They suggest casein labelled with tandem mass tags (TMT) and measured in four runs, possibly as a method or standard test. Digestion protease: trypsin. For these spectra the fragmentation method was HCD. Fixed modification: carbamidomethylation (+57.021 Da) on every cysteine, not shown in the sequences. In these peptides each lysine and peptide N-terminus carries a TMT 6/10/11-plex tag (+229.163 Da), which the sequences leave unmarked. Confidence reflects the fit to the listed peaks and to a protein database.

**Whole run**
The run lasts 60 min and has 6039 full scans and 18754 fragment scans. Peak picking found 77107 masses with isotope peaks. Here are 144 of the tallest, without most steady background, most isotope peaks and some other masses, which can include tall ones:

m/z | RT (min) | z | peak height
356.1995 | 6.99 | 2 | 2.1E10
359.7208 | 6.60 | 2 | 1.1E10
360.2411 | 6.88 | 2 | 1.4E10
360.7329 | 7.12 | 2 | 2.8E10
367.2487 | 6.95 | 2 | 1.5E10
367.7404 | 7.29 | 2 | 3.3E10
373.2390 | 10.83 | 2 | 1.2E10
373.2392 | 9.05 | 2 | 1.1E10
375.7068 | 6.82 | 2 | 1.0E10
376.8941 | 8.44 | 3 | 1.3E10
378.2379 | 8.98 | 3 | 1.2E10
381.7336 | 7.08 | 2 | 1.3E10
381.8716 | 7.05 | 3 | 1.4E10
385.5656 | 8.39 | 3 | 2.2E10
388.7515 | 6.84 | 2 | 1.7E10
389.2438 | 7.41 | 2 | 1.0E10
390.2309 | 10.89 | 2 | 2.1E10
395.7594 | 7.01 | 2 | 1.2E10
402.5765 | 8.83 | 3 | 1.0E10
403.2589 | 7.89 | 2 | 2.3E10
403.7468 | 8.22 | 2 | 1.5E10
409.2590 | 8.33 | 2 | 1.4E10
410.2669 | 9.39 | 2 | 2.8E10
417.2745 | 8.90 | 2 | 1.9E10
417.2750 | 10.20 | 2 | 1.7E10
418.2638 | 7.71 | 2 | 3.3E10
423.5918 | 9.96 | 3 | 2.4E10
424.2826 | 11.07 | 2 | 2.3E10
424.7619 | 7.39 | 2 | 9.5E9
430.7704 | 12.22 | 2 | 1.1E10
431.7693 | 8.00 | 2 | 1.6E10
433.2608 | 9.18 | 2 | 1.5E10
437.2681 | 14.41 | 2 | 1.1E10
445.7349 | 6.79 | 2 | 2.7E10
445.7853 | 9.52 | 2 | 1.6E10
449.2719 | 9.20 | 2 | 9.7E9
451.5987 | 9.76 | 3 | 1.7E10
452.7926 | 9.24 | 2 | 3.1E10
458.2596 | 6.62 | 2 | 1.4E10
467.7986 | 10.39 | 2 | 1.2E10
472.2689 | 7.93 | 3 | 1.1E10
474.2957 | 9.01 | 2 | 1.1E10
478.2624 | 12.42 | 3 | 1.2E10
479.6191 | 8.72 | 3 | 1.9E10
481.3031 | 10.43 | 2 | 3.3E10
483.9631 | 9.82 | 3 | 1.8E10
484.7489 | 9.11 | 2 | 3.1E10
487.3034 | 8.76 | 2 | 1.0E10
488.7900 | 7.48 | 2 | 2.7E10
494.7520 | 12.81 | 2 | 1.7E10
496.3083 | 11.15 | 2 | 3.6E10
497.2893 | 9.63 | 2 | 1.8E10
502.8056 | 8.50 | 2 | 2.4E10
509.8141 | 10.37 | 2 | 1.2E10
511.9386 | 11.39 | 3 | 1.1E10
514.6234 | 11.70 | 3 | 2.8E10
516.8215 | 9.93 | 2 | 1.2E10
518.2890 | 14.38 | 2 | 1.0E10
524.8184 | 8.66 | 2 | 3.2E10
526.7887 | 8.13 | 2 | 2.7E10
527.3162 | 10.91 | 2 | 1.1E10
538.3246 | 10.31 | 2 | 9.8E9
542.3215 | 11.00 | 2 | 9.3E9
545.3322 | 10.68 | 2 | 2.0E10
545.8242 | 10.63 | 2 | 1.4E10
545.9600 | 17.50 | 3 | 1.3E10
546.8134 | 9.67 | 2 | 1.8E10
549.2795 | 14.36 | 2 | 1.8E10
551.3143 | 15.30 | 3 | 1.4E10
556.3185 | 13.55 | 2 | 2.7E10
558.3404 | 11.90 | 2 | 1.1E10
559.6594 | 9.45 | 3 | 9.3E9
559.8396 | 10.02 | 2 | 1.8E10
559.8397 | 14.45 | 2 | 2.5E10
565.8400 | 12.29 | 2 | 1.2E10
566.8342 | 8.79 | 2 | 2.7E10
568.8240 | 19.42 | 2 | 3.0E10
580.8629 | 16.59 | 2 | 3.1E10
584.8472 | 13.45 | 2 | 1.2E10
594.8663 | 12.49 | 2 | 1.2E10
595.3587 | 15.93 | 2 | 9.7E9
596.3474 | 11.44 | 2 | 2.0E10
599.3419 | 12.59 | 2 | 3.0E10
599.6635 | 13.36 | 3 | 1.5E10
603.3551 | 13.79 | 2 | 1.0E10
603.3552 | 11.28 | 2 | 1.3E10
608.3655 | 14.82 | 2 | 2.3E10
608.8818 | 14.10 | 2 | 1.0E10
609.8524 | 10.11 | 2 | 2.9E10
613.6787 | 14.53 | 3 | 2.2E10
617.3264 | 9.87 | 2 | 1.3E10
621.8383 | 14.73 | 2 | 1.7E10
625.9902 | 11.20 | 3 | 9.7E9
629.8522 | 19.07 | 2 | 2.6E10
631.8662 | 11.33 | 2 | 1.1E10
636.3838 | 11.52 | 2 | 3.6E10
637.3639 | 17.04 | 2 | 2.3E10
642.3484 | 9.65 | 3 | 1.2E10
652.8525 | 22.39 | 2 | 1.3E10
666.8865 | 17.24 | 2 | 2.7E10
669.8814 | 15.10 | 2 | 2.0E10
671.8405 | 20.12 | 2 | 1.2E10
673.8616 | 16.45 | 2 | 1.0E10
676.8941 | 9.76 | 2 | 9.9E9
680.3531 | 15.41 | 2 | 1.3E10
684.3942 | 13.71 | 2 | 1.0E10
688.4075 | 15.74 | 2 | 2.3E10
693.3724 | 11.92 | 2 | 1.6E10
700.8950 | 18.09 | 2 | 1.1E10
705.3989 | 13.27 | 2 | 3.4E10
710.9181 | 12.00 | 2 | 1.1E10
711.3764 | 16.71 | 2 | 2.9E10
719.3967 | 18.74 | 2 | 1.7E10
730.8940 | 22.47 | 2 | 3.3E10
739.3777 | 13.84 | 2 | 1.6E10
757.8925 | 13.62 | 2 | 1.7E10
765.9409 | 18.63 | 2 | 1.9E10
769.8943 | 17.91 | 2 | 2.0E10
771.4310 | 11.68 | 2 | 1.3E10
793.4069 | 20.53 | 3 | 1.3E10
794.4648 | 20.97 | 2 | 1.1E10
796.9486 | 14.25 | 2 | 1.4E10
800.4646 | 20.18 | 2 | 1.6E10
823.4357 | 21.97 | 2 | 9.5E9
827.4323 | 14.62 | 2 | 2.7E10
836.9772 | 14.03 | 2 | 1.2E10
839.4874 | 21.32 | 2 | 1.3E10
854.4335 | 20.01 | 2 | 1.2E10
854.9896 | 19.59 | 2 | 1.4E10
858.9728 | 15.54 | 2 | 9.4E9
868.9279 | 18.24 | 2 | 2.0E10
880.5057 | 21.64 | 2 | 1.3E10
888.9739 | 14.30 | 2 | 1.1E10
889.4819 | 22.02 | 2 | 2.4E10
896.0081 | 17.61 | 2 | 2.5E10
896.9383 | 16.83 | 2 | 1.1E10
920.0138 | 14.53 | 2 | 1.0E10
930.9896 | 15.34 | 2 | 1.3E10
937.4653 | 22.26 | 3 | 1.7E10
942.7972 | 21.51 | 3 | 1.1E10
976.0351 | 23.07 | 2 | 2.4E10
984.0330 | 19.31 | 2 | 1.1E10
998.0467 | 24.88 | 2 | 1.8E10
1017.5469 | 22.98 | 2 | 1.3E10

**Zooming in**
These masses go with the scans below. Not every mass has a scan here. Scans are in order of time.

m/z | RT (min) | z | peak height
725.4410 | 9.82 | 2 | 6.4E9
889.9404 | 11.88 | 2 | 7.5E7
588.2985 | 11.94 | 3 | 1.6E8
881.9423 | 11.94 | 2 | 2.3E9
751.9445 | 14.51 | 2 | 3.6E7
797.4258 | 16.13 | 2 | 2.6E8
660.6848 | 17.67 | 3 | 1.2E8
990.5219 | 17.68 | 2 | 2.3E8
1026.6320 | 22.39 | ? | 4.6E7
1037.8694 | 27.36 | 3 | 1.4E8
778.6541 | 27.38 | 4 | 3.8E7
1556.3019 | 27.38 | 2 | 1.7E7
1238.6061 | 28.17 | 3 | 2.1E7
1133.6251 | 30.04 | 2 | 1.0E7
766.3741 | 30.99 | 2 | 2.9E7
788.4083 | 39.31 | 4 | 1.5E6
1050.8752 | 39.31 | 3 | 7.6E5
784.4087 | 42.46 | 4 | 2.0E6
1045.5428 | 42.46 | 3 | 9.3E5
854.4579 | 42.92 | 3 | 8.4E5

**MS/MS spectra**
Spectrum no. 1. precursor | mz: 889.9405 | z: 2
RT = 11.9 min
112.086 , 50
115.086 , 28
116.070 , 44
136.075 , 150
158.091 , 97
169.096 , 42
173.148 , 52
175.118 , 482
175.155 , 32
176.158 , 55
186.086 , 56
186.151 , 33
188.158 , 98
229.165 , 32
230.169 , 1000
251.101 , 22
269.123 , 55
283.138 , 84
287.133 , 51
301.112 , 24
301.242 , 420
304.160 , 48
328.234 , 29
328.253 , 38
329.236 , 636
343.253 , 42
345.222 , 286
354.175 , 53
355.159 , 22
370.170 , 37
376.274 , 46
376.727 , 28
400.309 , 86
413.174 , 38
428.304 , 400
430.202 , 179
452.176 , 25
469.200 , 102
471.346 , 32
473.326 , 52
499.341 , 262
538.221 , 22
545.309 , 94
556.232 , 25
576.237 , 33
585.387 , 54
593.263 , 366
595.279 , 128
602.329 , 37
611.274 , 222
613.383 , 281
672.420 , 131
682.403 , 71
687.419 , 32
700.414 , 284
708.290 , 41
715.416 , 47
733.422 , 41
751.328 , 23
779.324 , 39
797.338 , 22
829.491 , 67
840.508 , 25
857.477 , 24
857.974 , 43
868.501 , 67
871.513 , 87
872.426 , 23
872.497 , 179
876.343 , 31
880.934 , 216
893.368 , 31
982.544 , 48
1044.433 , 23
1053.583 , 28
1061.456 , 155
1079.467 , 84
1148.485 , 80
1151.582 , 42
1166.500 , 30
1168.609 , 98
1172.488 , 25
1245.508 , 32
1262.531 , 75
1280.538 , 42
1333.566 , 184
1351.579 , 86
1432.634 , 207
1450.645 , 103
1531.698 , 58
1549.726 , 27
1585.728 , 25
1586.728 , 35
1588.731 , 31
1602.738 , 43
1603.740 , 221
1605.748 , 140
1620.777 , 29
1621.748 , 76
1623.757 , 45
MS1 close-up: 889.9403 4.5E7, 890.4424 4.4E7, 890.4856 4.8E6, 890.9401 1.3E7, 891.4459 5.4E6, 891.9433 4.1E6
Matches: no confident match

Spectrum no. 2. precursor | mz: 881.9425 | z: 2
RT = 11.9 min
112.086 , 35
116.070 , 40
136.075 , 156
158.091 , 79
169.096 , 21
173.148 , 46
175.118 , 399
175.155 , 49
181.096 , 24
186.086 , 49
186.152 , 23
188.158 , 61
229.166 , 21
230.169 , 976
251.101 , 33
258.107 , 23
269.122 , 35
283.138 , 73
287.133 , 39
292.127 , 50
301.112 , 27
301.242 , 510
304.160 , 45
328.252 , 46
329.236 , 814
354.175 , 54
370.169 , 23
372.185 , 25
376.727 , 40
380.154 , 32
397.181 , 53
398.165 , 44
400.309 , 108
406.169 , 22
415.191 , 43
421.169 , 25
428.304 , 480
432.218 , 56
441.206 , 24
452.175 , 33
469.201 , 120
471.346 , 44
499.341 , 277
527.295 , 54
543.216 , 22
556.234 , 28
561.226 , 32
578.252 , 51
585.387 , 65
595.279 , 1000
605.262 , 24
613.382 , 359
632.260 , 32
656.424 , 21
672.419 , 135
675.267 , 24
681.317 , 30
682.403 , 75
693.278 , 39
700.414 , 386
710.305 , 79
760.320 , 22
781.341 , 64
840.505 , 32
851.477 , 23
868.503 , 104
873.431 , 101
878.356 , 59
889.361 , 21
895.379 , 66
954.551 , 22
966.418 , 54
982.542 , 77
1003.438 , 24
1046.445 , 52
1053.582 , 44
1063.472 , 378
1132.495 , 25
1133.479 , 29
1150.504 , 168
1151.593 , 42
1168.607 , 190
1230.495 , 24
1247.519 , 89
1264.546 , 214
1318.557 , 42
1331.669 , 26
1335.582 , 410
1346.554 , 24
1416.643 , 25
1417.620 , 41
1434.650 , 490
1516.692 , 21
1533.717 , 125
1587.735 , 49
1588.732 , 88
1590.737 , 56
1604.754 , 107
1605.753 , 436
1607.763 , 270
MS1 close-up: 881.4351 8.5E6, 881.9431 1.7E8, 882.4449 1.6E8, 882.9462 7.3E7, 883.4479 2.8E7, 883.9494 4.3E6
Matches:
- VVANSPANADYQER | very high
Ions assigned: 595.279: y(4), 230.169: tag ion, 329.236: b(1), 301.242: a(1), 1434.650: y(13), 428.304: b(2), 1335.582: y(12), 175.118: y(1), 700.414: b(5), 1063.472: y(9), 613.382: b(4), 499.341: b(3), 1264.546: y(11), 1168.607: b(10), 1150.504: y(10), 136.075: Y immonium, 672.419: a(5), 469.201: internal-PANAD, 400.309: a(2), 868.503: b(7), 873.431: precursor-NH3++, 1247.519: y(11)-NH3, 710.305: y(5), 158.091: y(1)-NH3, 982.542: b(8), 682.403: b(5)-H2O, 283.138: internal-PAN, 895.379: y(7), 585.387: a(4), 781.341: y(6), 878.356: y(7)-NH3, 432.218: y(3), 966.418: y(8), 354.175: internal-PANA, 1046.445: y(9)-NH3, 578.252: y(4)-NH3, 292.127: internal-YQ, 186.086: internal-AN, 304.160: y(2), 471.346: a(3), 1053.582: b(9), 415.191: y(3)-NH3, 1318.557: y(12)-NH3, 1417.620: y(13)-NH3, 287.133: y(2)-NH3, 693.278: y(5)-NH3, 112.086: R-NH3 immonium, 840.505: a(7), 632.260: internal-PANADY, 1133.479: y(10)-NH3, 301.112: internal-NAD, 1331.669: b(11), 372.185: internal-VANS, 1416.643: y(13)-H2O, 421.169: internal-YQE, 1132.495: y(10)-H2O, 258.107: internal-QE, 370.169: internal-ANSP, 851.477: b(7)-NH3, 954.551: a(8), 169.096: internal-PA

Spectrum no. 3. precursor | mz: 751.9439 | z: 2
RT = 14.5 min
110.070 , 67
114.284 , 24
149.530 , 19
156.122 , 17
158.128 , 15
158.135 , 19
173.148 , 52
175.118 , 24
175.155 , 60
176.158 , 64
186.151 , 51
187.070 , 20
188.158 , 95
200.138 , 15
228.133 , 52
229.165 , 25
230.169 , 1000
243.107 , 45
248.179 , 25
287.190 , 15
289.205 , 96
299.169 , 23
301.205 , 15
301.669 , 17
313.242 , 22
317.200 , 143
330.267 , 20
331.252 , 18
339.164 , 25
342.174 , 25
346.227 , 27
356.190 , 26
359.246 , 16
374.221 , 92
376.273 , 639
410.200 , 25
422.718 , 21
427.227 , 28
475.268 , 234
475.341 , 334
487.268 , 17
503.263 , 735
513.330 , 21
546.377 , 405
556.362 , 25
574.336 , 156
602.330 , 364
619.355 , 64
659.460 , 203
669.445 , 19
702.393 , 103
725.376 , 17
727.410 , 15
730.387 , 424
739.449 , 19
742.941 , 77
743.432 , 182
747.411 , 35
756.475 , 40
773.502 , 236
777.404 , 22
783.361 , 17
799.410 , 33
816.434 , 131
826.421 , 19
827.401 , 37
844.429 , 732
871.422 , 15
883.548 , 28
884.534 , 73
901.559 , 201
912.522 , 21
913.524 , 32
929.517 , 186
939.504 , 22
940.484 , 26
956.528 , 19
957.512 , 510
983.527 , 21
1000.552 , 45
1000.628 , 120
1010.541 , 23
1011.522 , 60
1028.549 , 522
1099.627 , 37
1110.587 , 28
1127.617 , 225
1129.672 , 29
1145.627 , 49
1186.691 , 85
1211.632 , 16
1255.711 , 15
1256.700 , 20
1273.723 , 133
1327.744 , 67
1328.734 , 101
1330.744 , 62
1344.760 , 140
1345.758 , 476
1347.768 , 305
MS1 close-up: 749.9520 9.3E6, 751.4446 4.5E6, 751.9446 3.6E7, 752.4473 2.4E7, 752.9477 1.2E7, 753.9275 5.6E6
Matches:
- SGEVQNLAVK | very high
Ions assigned: 230.169: tag ion, 503.263: b(3), 844.429: b(6), 376.273: y(1), 1028.549: b(8), 957.512: b(7), 730.387: b(5), 546.377: y(3), 602.330: b(4), 475.341: y(2), 773.502: y(5), 475.268: a(3), 1127.617: b(9), 659.460: y(4), 901.559: y(6), 929.517: a(7), 743.432: precursor-NH3++, 574.336: a(4), 317.200: b(1), 816.434: a(6), 1000.628: y(7), 702.393: a(5), 289.205: a(1), 374.221: b(2), 1186.691: y(9), 742.941: precursor-H2O++, 884.534: y(6)-NH3, 1011.522: b(8)-NH3, 228.133: internal-VQ, 1000.552: a(8), 243.107: internal-QN, 756.475: y(5)-NH3, 827.401: b(6)-NH3, 1099.627: a(9), 1129.672: y(8), 1110.587: b(9)-NH3, 427.227: internal-QNLA, 346.227: a(2), 940.484: b(7)-NH3, 356.190: internal-QNL, 342.174: internal-VQN, 299.169: internal-NLA, 1010.541: b(8)-H2O, 939.504: b(7)-H2O, 187.070: internal-GE, 826.421: b(6)-H2O, 359.246: y(1)-NH3, 200.138: internal-VQ-CO

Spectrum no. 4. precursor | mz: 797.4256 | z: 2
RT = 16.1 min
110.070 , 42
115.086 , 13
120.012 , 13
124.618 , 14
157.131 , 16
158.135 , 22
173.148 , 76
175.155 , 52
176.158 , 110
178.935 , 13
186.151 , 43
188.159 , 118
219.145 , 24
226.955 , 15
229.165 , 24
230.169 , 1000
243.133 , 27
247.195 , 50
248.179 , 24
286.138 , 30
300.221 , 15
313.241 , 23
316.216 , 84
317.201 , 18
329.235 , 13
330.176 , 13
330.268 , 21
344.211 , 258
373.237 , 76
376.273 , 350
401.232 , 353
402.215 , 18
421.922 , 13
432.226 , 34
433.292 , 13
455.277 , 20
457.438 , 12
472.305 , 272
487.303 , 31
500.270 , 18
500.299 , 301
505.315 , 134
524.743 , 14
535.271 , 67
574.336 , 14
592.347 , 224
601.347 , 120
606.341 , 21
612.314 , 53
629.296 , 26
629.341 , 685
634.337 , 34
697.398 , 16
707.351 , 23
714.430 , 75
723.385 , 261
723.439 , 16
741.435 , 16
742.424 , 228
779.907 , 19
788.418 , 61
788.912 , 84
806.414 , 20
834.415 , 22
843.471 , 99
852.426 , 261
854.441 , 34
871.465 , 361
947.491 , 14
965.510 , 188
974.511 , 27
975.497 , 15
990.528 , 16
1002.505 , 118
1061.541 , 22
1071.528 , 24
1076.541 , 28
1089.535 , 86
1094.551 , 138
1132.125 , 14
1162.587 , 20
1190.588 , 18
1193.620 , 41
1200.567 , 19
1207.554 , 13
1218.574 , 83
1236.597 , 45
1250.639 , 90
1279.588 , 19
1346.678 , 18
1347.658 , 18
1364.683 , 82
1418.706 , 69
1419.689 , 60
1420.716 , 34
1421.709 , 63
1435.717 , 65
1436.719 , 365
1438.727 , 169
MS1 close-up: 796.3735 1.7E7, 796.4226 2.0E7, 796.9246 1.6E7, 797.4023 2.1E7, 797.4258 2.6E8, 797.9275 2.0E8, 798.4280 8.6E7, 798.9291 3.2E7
Matches:
- NGVEIEMSEK | very high
Ions assigned: 230.169: tag ion, 629.341: b(4), 871.465: b(6), 401.232: b(2), 376.273: y(1), 500.299: b(3), 472.305: a(3), 723.385: y(4), 852.426: y(5), 344.211: b(1), 742.424: b(5), 592.347: y(3), 965.510: y(6), 1094.551: y(7), 505.315: y(2), 601.347: a(4), 1002.505: b(7), 843.471: a(6), 1250.639: y(9), 1089.535: b(8), 316.216: a(1), 788.912: precursor-NH3++, 1218.574: b(9), 373.237: a(2), 714.430: a(5), 788.418: precursor-H2O++, 612.314: b(4)-NH3, 1193.620: y(8), 854.441: b(6)-NH3, 487.303: y(2)-H2O, 286.138: internal-GVE, 1076.541: y(7)-H2O, 243.133: internal-EI, 974.511: a(7), 1071.528: b(8)-H2O, 834.415: y(5)-H2O, 1061.541: a(8), 1200.567: b(9)-H2O, 1190.588: a(9), 574.336: y(3)-H2O, 947.491: y(6)-H2O

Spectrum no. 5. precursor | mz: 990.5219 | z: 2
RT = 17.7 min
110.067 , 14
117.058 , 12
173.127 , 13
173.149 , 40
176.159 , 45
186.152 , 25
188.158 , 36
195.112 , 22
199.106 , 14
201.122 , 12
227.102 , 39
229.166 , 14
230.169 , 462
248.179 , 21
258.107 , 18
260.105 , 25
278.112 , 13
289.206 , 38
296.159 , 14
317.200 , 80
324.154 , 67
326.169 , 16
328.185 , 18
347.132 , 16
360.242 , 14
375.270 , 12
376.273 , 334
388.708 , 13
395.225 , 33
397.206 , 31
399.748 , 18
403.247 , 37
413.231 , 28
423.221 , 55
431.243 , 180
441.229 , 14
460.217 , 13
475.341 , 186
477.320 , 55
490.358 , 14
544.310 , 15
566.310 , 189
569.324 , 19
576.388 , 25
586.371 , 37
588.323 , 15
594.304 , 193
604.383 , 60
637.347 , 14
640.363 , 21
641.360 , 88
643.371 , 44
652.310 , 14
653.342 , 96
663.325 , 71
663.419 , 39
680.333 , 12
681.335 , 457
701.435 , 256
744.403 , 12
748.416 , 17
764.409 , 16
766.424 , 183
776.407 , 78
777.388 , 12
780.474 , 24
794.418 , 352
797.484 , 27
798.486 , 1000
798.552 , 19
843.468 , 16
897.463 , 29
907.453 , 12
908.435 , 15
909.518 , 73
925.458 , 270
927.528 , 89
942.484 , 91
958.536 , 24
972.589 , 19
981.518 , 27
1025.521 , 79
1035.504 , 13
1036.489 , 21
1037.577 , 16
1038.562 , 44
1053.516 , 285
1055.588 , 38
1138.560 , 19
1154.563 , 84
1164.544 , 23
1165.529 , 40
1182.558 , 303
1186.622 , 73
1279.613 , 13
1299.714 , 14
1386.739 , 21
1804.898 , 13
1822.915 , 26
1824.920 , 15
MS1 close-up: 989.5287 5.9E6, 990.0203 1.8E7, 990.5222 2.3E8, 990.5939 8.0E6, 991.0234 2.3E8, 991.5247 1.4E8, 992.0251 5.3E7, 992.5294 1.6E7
Matches:
- SNYSIMQEPPEVK | very high
Ions assigned: 798.486: y(5), 230.169: tag ion, 681.335: b(4), 794.418: b(5), 376.273: y(1), 1182.558: b(8), 1053.516: b(7), 925.458: b(6), 701.435: y(4), 594.304: b(3), 566.310: a(3), 475.341: y(2), 766.424: a(5), 431.243: b(2), 653.342: a(4), 927.528: y(6), 1154.563: a(8), 317.200: b(1), 1025.521: a(7), 776.407: b(5)-H2O, 1186.622: y(8), 909.518: y(6)-H2O, 663.325: b(4)-H2O, 324.154: internal-EPP, 604.383: y(3), 423.221: internal-PPEV, 1038.562: y(7)-NH3, 1165.529: b(8)-NH3, 227.102: internal-EP, 1055.588: y(7), 289.206: a(1), 586.371: y(3)-H2O, 403.247: a(2), 897.463: a(6), 413.231: b(2)-H2O, 981.518: precursor-H2O++, 260.105: internal-MQ, 780.474: y(5)-H2O, 1164.544: b(8)-H2O, 195.112: internal-PP, 1386.739: y(10), 1036.489: b(7)-NH3, 258.107: internal-QE, 1037.577: y(7)-H2O, 326.169: internal-PEV, 908.435: b(6)-NH3, 199.106: internal-EP-CO, 1299.714: y(9), 278.112: internal-NY, 460.217: internal-SIMQ, 1279.613: b(9), 1035.504: b(7)-H2O, 173.127: internal-SI-CO, 777.388: b(5)-NH3, 201.122: internal-SI, 907.453: b(6)-H2O

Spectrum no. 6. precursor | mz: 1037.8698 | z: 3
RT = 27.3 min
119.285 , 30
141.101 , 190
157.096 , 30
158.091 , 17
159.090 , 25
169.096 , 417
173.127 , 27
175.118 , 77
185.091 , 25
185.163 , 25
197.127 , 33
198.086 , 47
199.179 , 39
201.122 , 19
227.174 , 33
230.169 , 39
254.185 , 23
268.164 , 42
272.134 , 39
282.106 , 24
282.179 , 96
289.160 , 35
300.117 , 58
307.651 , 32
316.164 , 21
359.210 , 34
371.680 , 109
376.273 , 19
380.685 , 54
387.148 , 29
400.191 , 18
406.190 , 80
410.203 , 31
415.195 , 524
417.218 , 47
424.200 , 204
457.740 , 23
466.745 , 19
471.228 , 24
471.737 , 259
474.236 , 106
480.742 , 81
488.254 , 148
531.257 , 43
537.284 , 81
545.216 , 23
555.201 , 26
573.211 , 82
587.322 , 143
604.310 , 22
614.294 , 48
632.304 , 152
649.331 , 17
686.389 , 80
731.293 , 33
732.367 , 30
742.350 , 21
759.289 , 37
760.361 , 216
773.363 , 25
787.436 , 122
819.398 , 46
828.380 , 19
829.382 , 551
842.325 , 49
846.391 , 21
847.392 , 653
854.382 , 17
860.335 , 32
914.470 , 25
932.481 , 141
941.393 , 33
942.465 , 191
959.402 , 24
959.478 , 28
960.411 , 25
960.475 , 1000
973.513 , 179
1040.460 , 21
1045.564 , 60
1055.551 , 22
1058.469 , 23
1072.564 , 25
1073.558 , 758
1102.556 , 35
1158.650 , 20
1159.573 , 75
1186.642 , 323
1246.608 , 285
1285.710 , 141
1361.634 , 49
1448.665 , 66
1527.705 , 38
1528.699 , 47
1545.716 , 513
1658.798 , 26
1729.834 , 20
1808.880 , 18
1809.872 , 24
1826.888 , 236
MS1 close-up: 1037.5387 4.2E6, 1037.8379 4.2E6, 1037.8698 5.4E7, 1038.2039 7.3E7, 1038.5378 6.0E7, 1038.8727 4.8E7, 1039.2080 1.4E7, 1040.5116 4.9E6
Matches:
- EDGTQSLIIVPALPSDSGEWTVVAQNR | very high
Ions assigned: 960.475: b(7), 1073.558: b(8), 847.392: b(6), 829.382: b(6)-H2O, 1545.716: y(14), 169.096: internal-PA, 1186.642: b(9), 1246.608: y(11), 1826.888: y(17), 760.361: b(5), 942.465: b(7)-H2O, 141.101: internal-PA-CO, 973.513: y(8), 632.304: b(4), 488.254: y(4), 587.322: y(5), 1285.710: b(10), 932.481: a(7), 787.436: y(7), 474.236: b(2), 282.179: internal-PAL, 573.211: internal-PSDSGE, 686.389: y(6), 175.118: y(1), 1159.573: y(10), 1448.665: y(13), 1045.564: a(8), 300.117: internal-PSD, 1361.634: y(12), 614.294: b(4)-H2O, 1528.699: y(14)-NH3, 417.218: y(3), 819.398: a(6), 531.257: b(3), 268.164: internal-VPA, 272.134: y(2)-NH3, 199.179: internal-LI-CO, 230.169: tag ion, 1527.705: y(14)-H2O, 289.160: y(2), 1102.556: y(9), 359.210: b(1), 197.127: internal-VP, 227.174: internal-LI, 157.096: internal-PS-CO, 732.367: a(5), 387.148: internal-PSDS, 173.127: internal-SL-CO, 1658.798: y(15), 185.091: internal-PS, 773.363: y(14)++, 159.090: W immonium, 1809.872: y(17)-NH3, 471.228: y(4)-NH3, 282.106: internal-PSD-H2O, 1055.551: b(8)-H2O, 604.310: a(4), 742.350: b(5)-H2O, 1158.650: a(9), 1729.834: y(16), 201.122: internal-SL, 400.191: y(3)-NH3, 1808.880: y(17)-H2O, 158.091: y(1)-NH3

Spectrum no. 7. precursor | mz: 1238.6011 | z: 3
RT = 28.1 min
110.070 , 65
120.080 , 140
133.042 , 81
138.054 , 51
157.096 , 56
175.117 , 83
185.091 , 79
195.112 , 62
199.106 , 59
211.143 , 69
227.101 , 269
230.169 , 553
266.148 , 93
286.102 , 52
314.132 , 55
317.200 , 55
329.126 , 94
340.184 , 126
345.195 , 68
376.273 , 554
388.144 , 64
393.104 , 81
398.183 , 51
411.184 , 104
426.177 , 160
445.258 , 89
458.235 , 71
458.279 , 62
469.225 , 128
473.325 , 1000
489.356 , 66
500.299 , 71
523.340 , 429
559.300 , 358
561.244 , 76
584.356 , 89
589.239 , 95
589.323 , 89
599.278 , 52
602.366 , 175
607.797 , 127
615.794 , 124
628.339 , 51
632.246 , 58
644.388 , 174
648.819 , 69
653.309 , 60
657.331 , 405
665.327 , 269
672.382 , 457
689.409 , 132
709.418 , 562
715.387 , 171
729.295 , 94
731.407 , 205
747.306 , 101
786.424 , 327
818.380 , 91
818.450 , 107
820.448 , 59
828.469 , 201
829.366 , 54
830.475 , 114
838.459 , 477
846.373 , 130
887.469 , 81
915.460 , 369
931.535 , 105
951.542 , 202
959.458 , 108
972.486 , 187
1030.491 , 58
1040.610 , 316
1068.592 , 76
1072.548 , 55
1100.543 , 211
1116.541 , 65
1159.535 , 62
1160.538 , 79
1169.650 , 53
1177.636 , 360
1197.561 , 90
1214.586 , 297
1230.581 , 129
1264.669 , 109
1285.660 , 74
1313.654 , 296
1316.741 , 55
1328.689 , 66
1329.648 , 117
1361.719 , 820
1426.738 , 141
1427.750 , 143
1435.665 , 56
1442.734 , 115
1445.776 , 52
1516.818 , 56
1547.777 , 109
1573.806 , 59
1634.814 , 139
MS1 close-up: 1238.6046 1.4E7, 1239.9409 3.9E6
Matches:
- SQNINEGQNVLFTCEISGEPSPEIEWFK at M+3 | high
Ions assigned: 1361.719: y(9), 709.418: y(3), 376.273: y(1), 230.169: tag ion, 838.459: y(4), 672.382: b(4), 523.340: y(2), 915.460: b(6), 1177.636: y(7), 559.300: b(3), 786.424: b(5), 1214.586: b(9), 1313.654: b(10), 227.101: internal-EP, 1100.543: b(8), 951.542: y(5), 972.486: b(7), 644.388: a(4), 1427.750: b(11) isotope, 1426.738: b(11), 120.080: F immonium, 1634.814: y(12), 469.225: internal-PEIE, 340.184: internal-PEI, 1264.669: y(8), 1547.777: y(11), 411.184: internal-EPSP, 1197.561: b(9)-NH3, 445.258: b(2), 589.323: y(7)++, 887.469: a(6), 133.042: C(cam) immonium, 185.091: internal-PS, 1285.660: a(10), 653.309: internal-PSPEIE, 199.106: internal-EP-CO, 820.448: y(4)-H2O, 1573.806: b(12), 157.096: internal-PS-CO, 1072.548: a(8), 317.200: b(1), 314.132: internal-EPS

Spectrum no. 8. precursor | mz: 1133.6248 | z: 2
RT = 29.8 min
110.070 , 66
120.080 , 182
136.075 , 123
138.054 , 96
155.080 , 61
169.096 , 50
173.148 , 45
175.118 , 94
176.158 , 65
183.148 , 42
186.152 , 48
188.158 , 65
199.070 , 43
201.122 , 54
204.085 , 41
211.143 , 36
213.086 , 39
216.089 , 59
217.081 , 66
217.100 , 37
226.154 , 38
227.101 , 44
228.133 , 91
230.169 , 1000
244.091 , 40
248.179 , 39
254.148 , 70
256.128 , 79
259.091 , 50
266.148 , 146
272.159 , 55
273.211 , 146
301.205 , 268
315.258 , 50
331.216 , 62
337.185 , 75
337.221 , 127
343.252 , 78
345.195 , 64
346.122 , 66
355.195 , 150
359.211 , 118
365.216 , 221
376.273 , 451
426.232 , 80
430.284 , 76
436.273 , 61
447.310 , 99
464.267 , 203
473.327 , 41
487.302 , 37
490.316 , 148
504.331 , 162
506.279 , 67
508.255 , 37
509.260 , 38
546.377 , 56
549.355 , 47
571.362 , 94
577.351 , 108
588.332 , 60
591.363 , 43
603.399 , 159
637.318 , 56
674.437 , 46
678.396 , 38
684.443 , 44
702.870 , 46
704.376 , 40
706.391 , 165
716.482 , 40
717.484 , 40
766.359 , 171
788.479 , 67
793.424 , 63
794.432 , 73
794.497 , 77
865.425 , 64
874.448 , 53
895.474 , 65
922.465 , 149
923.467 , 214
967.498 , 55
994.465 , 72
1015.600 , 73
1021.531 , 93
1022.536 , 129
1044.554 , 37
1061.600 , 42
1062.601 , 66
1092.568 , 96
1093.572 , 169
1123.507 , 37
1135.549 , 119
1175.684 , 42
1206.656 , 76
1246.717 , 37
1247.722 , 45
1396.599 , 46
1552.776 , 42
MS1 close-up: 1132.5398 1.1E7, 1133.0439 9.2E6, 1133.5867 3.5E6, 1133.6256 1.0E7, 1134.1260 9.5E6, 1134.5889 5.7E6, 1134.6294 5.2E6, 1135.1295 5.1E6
Matches:
- AYLESEVAISEELVQK | very high
Ions assigned: 230.169: tag ion, 376.273: y(1), 301.205: b(1), 464.267: b(2), 706.391: b(4), 504.331: y(2), 603.399: y(3), 922.465: b(6), 273.211: a(1), 136.075: Y immonium, 577.351: b(3), 1092.568: b(8), 1021.531: b(7), 254.148: internal-AIS-H2O, 346.122: internal-ESE, 793.424: b(5), 436.273: a(2), 272.159: internal-AIS, 549.355: a(3), 1061.600: y(7), 716.482: y(4), 678.396: a(4), 487.302: y(2)-NH3

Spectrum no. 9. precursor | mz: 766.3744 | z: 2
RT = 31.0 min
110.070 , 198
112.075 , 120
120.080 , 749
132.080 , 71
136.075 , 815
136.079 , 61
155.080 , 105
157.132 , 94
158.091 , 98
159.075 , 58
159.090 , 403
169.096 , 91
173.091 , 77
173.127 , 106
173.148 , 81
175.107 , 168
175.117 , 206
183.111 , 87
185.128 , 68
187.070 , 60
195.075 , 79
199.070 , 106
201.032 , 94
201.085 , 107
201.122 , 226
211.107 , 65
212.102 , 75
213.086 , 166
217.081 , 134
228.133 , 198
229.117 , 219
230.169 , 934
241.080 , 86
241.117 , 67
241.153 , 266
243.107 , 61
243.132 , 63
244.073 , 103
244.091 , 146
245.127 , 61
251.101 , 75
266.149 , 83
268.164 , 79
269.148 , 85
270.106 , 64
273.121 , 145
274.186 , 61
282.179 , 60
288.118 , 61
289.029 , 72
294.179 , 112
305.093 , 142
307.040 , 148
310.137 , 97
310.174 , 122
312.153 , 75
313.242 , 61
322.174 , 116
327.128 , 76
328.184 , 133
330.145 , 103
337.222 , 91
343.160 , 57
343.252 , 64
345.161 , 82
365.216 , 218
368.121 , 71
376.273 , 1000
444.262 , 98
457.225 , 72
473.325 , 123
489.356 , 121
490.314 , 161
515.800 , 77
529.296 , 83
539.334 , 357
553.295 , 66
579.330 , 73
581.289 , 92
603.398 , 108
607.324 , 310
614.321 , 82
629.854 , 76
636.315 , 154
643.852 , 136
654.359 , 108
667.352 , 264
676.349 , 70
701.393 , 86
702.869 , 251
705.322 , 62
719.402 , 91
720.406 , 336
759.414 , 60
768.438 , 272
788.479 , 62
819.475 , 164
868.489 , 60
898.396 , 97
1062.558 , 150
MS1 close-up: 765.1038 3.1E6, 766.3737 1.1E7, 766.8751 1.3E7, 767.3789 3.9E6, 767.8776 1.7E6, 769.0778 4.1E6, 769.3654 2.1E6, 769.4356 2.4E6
Matches: none found

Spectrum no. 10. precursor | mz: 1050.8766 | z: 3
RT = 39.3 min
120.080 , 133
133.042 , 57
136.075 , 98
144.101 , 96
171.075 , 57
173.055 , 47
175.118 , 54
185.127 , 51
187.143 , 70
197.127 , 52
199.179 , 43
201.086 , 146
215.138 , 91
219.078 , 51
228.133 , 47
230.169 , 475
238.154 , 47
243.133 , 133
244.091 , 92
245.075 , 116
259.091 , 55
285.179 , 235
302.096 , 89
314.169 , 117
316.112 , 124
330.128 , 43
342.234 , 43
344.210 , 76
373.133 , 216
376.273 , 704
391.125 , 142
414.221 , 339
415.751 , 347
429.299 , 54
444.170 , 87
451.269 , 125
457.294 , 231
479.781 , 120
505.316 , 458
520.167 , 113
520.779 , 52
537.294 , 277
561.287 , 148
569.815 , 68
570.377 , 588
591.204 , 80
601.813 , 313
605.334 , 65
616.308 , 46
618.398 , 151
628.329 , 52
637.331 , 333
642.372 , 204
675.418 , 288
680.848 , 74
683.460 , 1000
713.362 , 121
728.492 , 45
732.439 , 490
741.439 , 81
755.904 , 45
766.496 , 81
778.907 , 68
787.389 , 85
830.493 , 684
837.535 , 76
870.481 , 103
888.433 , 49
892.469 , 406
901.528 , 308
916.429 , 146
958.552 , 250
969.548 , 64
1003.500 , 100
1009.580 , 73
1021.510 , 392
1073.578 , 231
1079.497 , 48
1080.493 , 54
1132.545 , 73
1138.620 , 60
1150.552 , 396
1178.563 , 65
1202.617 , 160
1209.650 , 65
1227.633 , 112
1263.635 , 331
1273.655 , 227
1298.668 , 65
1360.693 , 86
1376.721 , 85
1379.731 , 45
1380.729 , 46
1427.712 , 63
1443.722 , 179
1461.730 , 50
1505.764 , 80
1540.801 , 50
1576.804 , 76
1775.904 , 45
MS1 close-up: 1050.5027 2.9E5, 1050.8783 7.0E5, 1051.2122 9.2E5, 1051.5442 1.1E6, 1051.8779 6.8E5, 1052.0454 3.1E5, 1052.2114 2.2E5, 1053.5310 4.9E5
Matches:
- NILIM(+15.99)AGDEASTIAEIIEECGGLEK | very high
Ions assigned: 683.460: b(4), 376.273: y(1), 830.493: b(5), 570.377: b(3), 732.439: y(5), 230.169: tag ion, 505.316: y(2), 892.469: y(6), 1150.552: y(8), 1021.510: y(7), 1263.635: y(9), 901.528: b(6), 675.418: y(4), 958.552: b(7), 457.294: b(2), 1073.578: b(8), 1273.655: b(10), 373.133: internal-AGDE, 1443.722: b(12)-H2O, 1202.617: b(9), 618.398: y(3), 201.086: internal-EA, 391.125: internal-M(+15.99)AGD, 243.133: internal-EI, 316.112: internal-DEA, 314.169: internal-IAE, 245.075: internal-DE, 1003.500: y(7)-H2O, 244.091: internal-AGD, 215.138: internal-TI, 302.096: internal-GDE, 1360.693: b(11), 1376.721: y(10), 766.496: b(5)-CH4SO, 1505.764: y(11), 344.210: b(1), 837.535: b(6)-CH4SO, 1576.804: y(12), 1009.580: b(8)-CH4SO, 1132.545: y(8)-H2O, 187.143: internal-TI-CO, 1209.650: b(10)-CH4SO, 1138.620: b(9)-CH4SO, 133.042: C(cam) immonium, 259.091: internal-EE, 429.299: a(2), 197.127: internal-TI-H2O, 185.127: internal-IA, 219.078: internal-M(+15.99)A, 1461.730: b(12), 228.133: internal-GGL, 173.055: internal-GD

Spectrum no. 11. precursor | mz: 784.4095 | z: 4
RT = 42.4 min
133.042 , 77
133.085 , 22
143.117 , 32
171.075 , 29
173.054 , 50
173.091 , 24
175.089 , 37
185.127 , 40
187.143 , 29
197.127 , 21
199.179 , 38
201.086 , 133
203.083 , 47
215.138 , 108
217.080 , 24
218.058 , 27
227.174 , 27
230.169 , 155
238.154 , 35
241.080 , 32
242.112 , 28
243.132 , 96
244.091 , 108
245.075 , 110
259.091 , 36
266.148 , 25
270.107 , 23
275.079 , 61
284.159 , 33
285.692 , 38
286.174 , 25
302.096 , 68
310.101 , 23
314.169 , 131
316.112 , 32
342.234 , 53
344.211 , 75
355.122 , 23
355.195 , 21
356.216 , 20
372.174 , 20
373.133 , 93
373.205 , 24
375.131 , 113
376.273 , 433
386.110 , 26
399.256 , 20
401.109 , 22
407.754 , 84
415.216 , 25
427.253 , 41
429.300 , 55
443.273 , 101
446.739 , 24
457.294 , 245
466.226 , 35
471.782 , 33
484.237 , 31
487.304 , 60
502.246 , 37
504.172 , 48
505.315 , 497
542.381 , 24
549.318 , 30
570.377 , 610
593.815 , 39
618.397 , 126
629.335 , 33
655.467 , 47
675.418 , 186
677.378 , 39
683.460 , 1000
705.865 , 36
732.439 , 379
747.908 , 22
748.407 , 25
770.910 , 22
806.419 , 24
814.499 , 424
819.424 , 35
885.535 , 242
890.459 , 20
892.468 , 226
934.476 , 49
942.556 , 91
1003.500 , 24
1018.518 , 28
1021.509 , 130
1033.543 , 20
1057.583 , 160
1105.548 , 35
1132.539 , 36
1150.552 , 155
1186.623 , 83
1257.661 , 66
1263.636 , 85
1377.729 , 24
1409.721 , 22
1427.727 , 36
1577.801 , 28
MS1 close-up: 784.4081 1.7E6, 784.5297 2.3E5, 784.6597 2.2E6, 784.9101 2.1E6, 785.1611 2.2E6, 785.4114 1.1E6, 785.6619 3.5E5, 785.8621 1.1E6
Relative to scan 10, the neutral mass is about 16.00 Da lighter. The peaks in common include scan 10's y(2), y(3), y(4), y(5), y(6), y(7), y(8) and y(9). Moved by the same mass: scan 10's b(5) to 814.499, b(6) to 885.535, b(7) to 942.556, b(8) to 1057.583, b(9) to 1186.623.
Matches:
- NILIMAGDEASTIAEIIEECGGLEK | very high
Ions assigned: 683.460: b(4), 570.377: b(3), 505.315: y(2), 376.273: y(1), 814.499: b(5), 732.439: y(5), 457.294: b(2), 885.535: b(6), 892.468: y(6), 675.418: y(4), 1057.583: b(8), 230.169: tag ion, 1150.552: y(8), 201.086: internal-EA, 314.169: internal-IAE, 1021.509: y(7), 618.397: y(3), 375.131: internal-MAGD, 245.075: internal-DE, 244.091: internal-AGD, 215.138: internal-TI, 243.132: internal-EI, 373.133: internal-AGDE, 942.556: b(7), 1263.636: y(9), 1186.623: b(9), 133.042: C(cam) immonium, 344.211: b(1), 302.096: internal-GDE, 1257.661: b(10), 275.079: internal-CGG, 487.304: y(2)-H2O, 429.300: a(2), 173.054: internal-GD, 655.467: a(4), 203.083: internal-MA, 427.253: internal-IAEI, 185.127: internal-IA, 199.179: internal-IL-CO, 175.089: internal-MA-CO, 1132.539: y(8)-H2O, 259.091: internal-EE, 1427.727: b(12)-H2O, 316.112: internal-DEA, 241.080: internal-EE-H2O, 187.143: internal-TI-CO, 227.174: internal-IL, 218.058: internal-CG, 286.174: internal-TIA, 415.216: internal-TIAE, 217.080: internal-DE-CO, 542.381: a(3), 446.739: y(6)++, 373.205: internal-ASTI, 1003.500: y(7)-H2O, 173.091: internal-EA-CO, 197.127: internal-TI-H2O, 372.174: internal-IEE, 356.216: internal-EII
Likely co-fragmented peptide: YGVQEQVTISGAAGTAASVSAR, charge 3, m/z 784.74; its peaks: 549.318: b(3), 677.378: b(4), 806.419: b(5), 819.424: y(9), 890.459: y(10), 934.476: b(6), 1018.518: y(12), 1033.543: b(7), 1105.548: y(13)

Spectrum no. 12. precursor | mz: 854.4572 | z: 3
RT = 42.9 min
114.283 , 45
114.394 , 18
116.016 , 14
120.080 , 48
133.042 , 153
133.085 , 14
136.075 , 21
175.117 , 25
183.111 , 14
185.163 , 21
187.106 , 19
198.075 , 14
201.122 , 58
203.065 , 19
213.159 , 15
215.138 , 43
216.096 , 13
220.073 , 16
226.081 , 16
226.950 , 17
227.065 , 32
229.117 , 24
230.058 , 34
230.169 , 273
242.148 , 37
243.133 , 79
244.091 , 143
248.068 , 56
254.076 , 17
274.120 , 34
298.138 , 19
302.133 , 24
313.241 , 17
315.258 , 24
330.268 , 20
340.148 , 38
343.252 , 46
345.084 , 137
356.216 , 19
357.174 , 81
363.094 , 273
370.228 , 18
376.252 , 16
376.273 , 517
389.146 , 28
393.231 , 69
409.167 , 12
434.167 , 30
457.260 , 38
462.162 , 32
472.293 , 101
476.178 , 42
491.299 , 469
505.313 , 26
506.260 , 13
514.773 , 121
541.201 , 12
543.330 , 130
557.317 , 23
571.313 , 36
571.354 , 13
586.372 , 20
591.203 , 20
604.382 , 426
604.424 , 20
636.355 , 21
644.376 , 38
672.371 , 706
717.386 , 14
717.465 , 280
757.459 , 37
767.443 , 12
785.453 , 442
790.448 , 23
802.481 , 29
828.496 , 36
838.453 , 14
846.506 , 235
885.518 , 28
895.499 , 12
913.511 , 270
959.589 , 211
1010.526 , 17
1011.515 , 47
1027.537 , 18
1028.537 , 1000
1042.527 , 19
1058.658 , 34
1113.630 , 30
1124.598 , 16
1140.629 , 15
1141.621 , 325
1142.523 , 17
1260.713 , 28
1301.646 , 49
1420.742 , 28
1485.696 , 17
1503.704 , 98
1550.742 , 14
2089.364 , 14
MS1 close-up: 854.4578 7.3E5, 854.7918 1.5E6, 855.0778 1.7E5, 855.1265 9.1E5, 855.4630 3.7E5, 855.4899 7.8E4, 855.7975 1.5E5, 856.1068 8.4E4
Matches:
- IEAELQDICSDVLELLDK | very high
Ions assigned: 1028.537: b(7), 672.371: b(4), 376.273: y(1), 491.299: y(2), 785.453: b(5), 604.382: y(3), 1141.621: b(8), 717.465: y(4), 363.094: internal-CSD, 230.169: tag ion, 913.511: b(6), 846.506: y(5), 959.589: y(6), 133.042: C(cam) immonium, 244.091: internal-QD, 345.084: internal-CSD-H2O, 543.330: b(3), 472.293: b(2), 1503.704: b(11), 357.174: internal-LQD, 243.133: internal-EL, 201.122: internal-DI-CO, 248.068: internal-CS, 1301.646: b(9), 1011.515: b(7)-NH3, 343.252: b(1), 215.138: internal-EL-CO, 476.178: internal-DICS, 644.376: a(4), 242.148: internal-LQ, 757.459: a(5), 828.496: y(5)-H2O, 274.120: internal-IC, 230.058: internal-CS-H2O, 1058.658: y(7), 462.162: internal-CSDV, 1113.630: a(8), 1420.742: y(10), 885.518: a(6), 389.146: internal-DIC, 1260.713: y(9), 315.258: a(1), 302.133: internal-SDV, 229.117: internal-DI, 185.163: internal-VL-CO, 586.372: y(3)-H2O, 356.216: internal-LEL, 203.065: internal-SD, 1485.696: b(11)-H2O, 1010.526: b(7)-H2O, 220.073: internal-CS-CO, 1124.598: b(8)-NH3, 213.159: internal-VL, 216.096: internal-QD-CO, 895.499: b(6)-H2O, 767.443: b(5)-H2O

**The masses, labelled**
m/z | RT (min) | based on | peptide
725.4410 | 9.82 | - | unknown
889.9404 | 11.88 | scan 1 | unknown
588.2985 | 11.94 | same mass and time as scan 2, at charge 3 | VVANSPANADYQER
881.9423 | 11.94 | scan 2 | VVANSPANADYQER
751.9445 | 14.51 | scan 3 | SGEVQNLAVK
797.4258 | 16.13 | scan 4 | NGVEIEMSEK
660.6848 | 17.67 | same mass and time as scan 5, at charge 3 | SNYSIMQEPPEVK
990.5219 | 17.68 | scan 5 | SNYSIMQEPPEVK
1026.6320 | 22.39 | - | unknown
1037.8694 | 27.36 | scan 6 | EDGTQSLIIVPALPSDSGEWTVVAQNR
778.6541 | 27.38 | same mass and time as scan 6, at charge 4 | EDGTQSLIIVPALPSDSGEWTVVAQNR
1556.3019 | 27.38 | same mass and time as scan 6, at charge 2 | EDGTQSLIIVPALPSDSGEWTVVAQNR
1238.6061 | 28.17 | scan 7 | SQNINEGQNVLFTCEISGEPSPEIEWFK at M+3
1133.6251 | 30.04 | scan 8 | AYLESEVAISEELVQK
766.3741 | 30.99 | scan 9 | unknown
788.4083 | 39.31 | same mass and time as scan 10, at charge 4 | NILIM(+15.99)AGDEASTIAEIIEECGGLEK
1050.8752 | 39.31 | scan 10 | NILIM(+15.99)AGDEASTIAEIIEECGGLEK
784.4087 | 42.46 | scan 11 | NILIMAGDEASTIAEIIEECGGLEK
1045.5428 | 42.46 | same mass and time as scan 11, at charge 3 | NILIMAGDEASTIAEIIEECGGLEK
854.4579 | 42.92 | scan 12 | IEAELQDICSDVLELLDK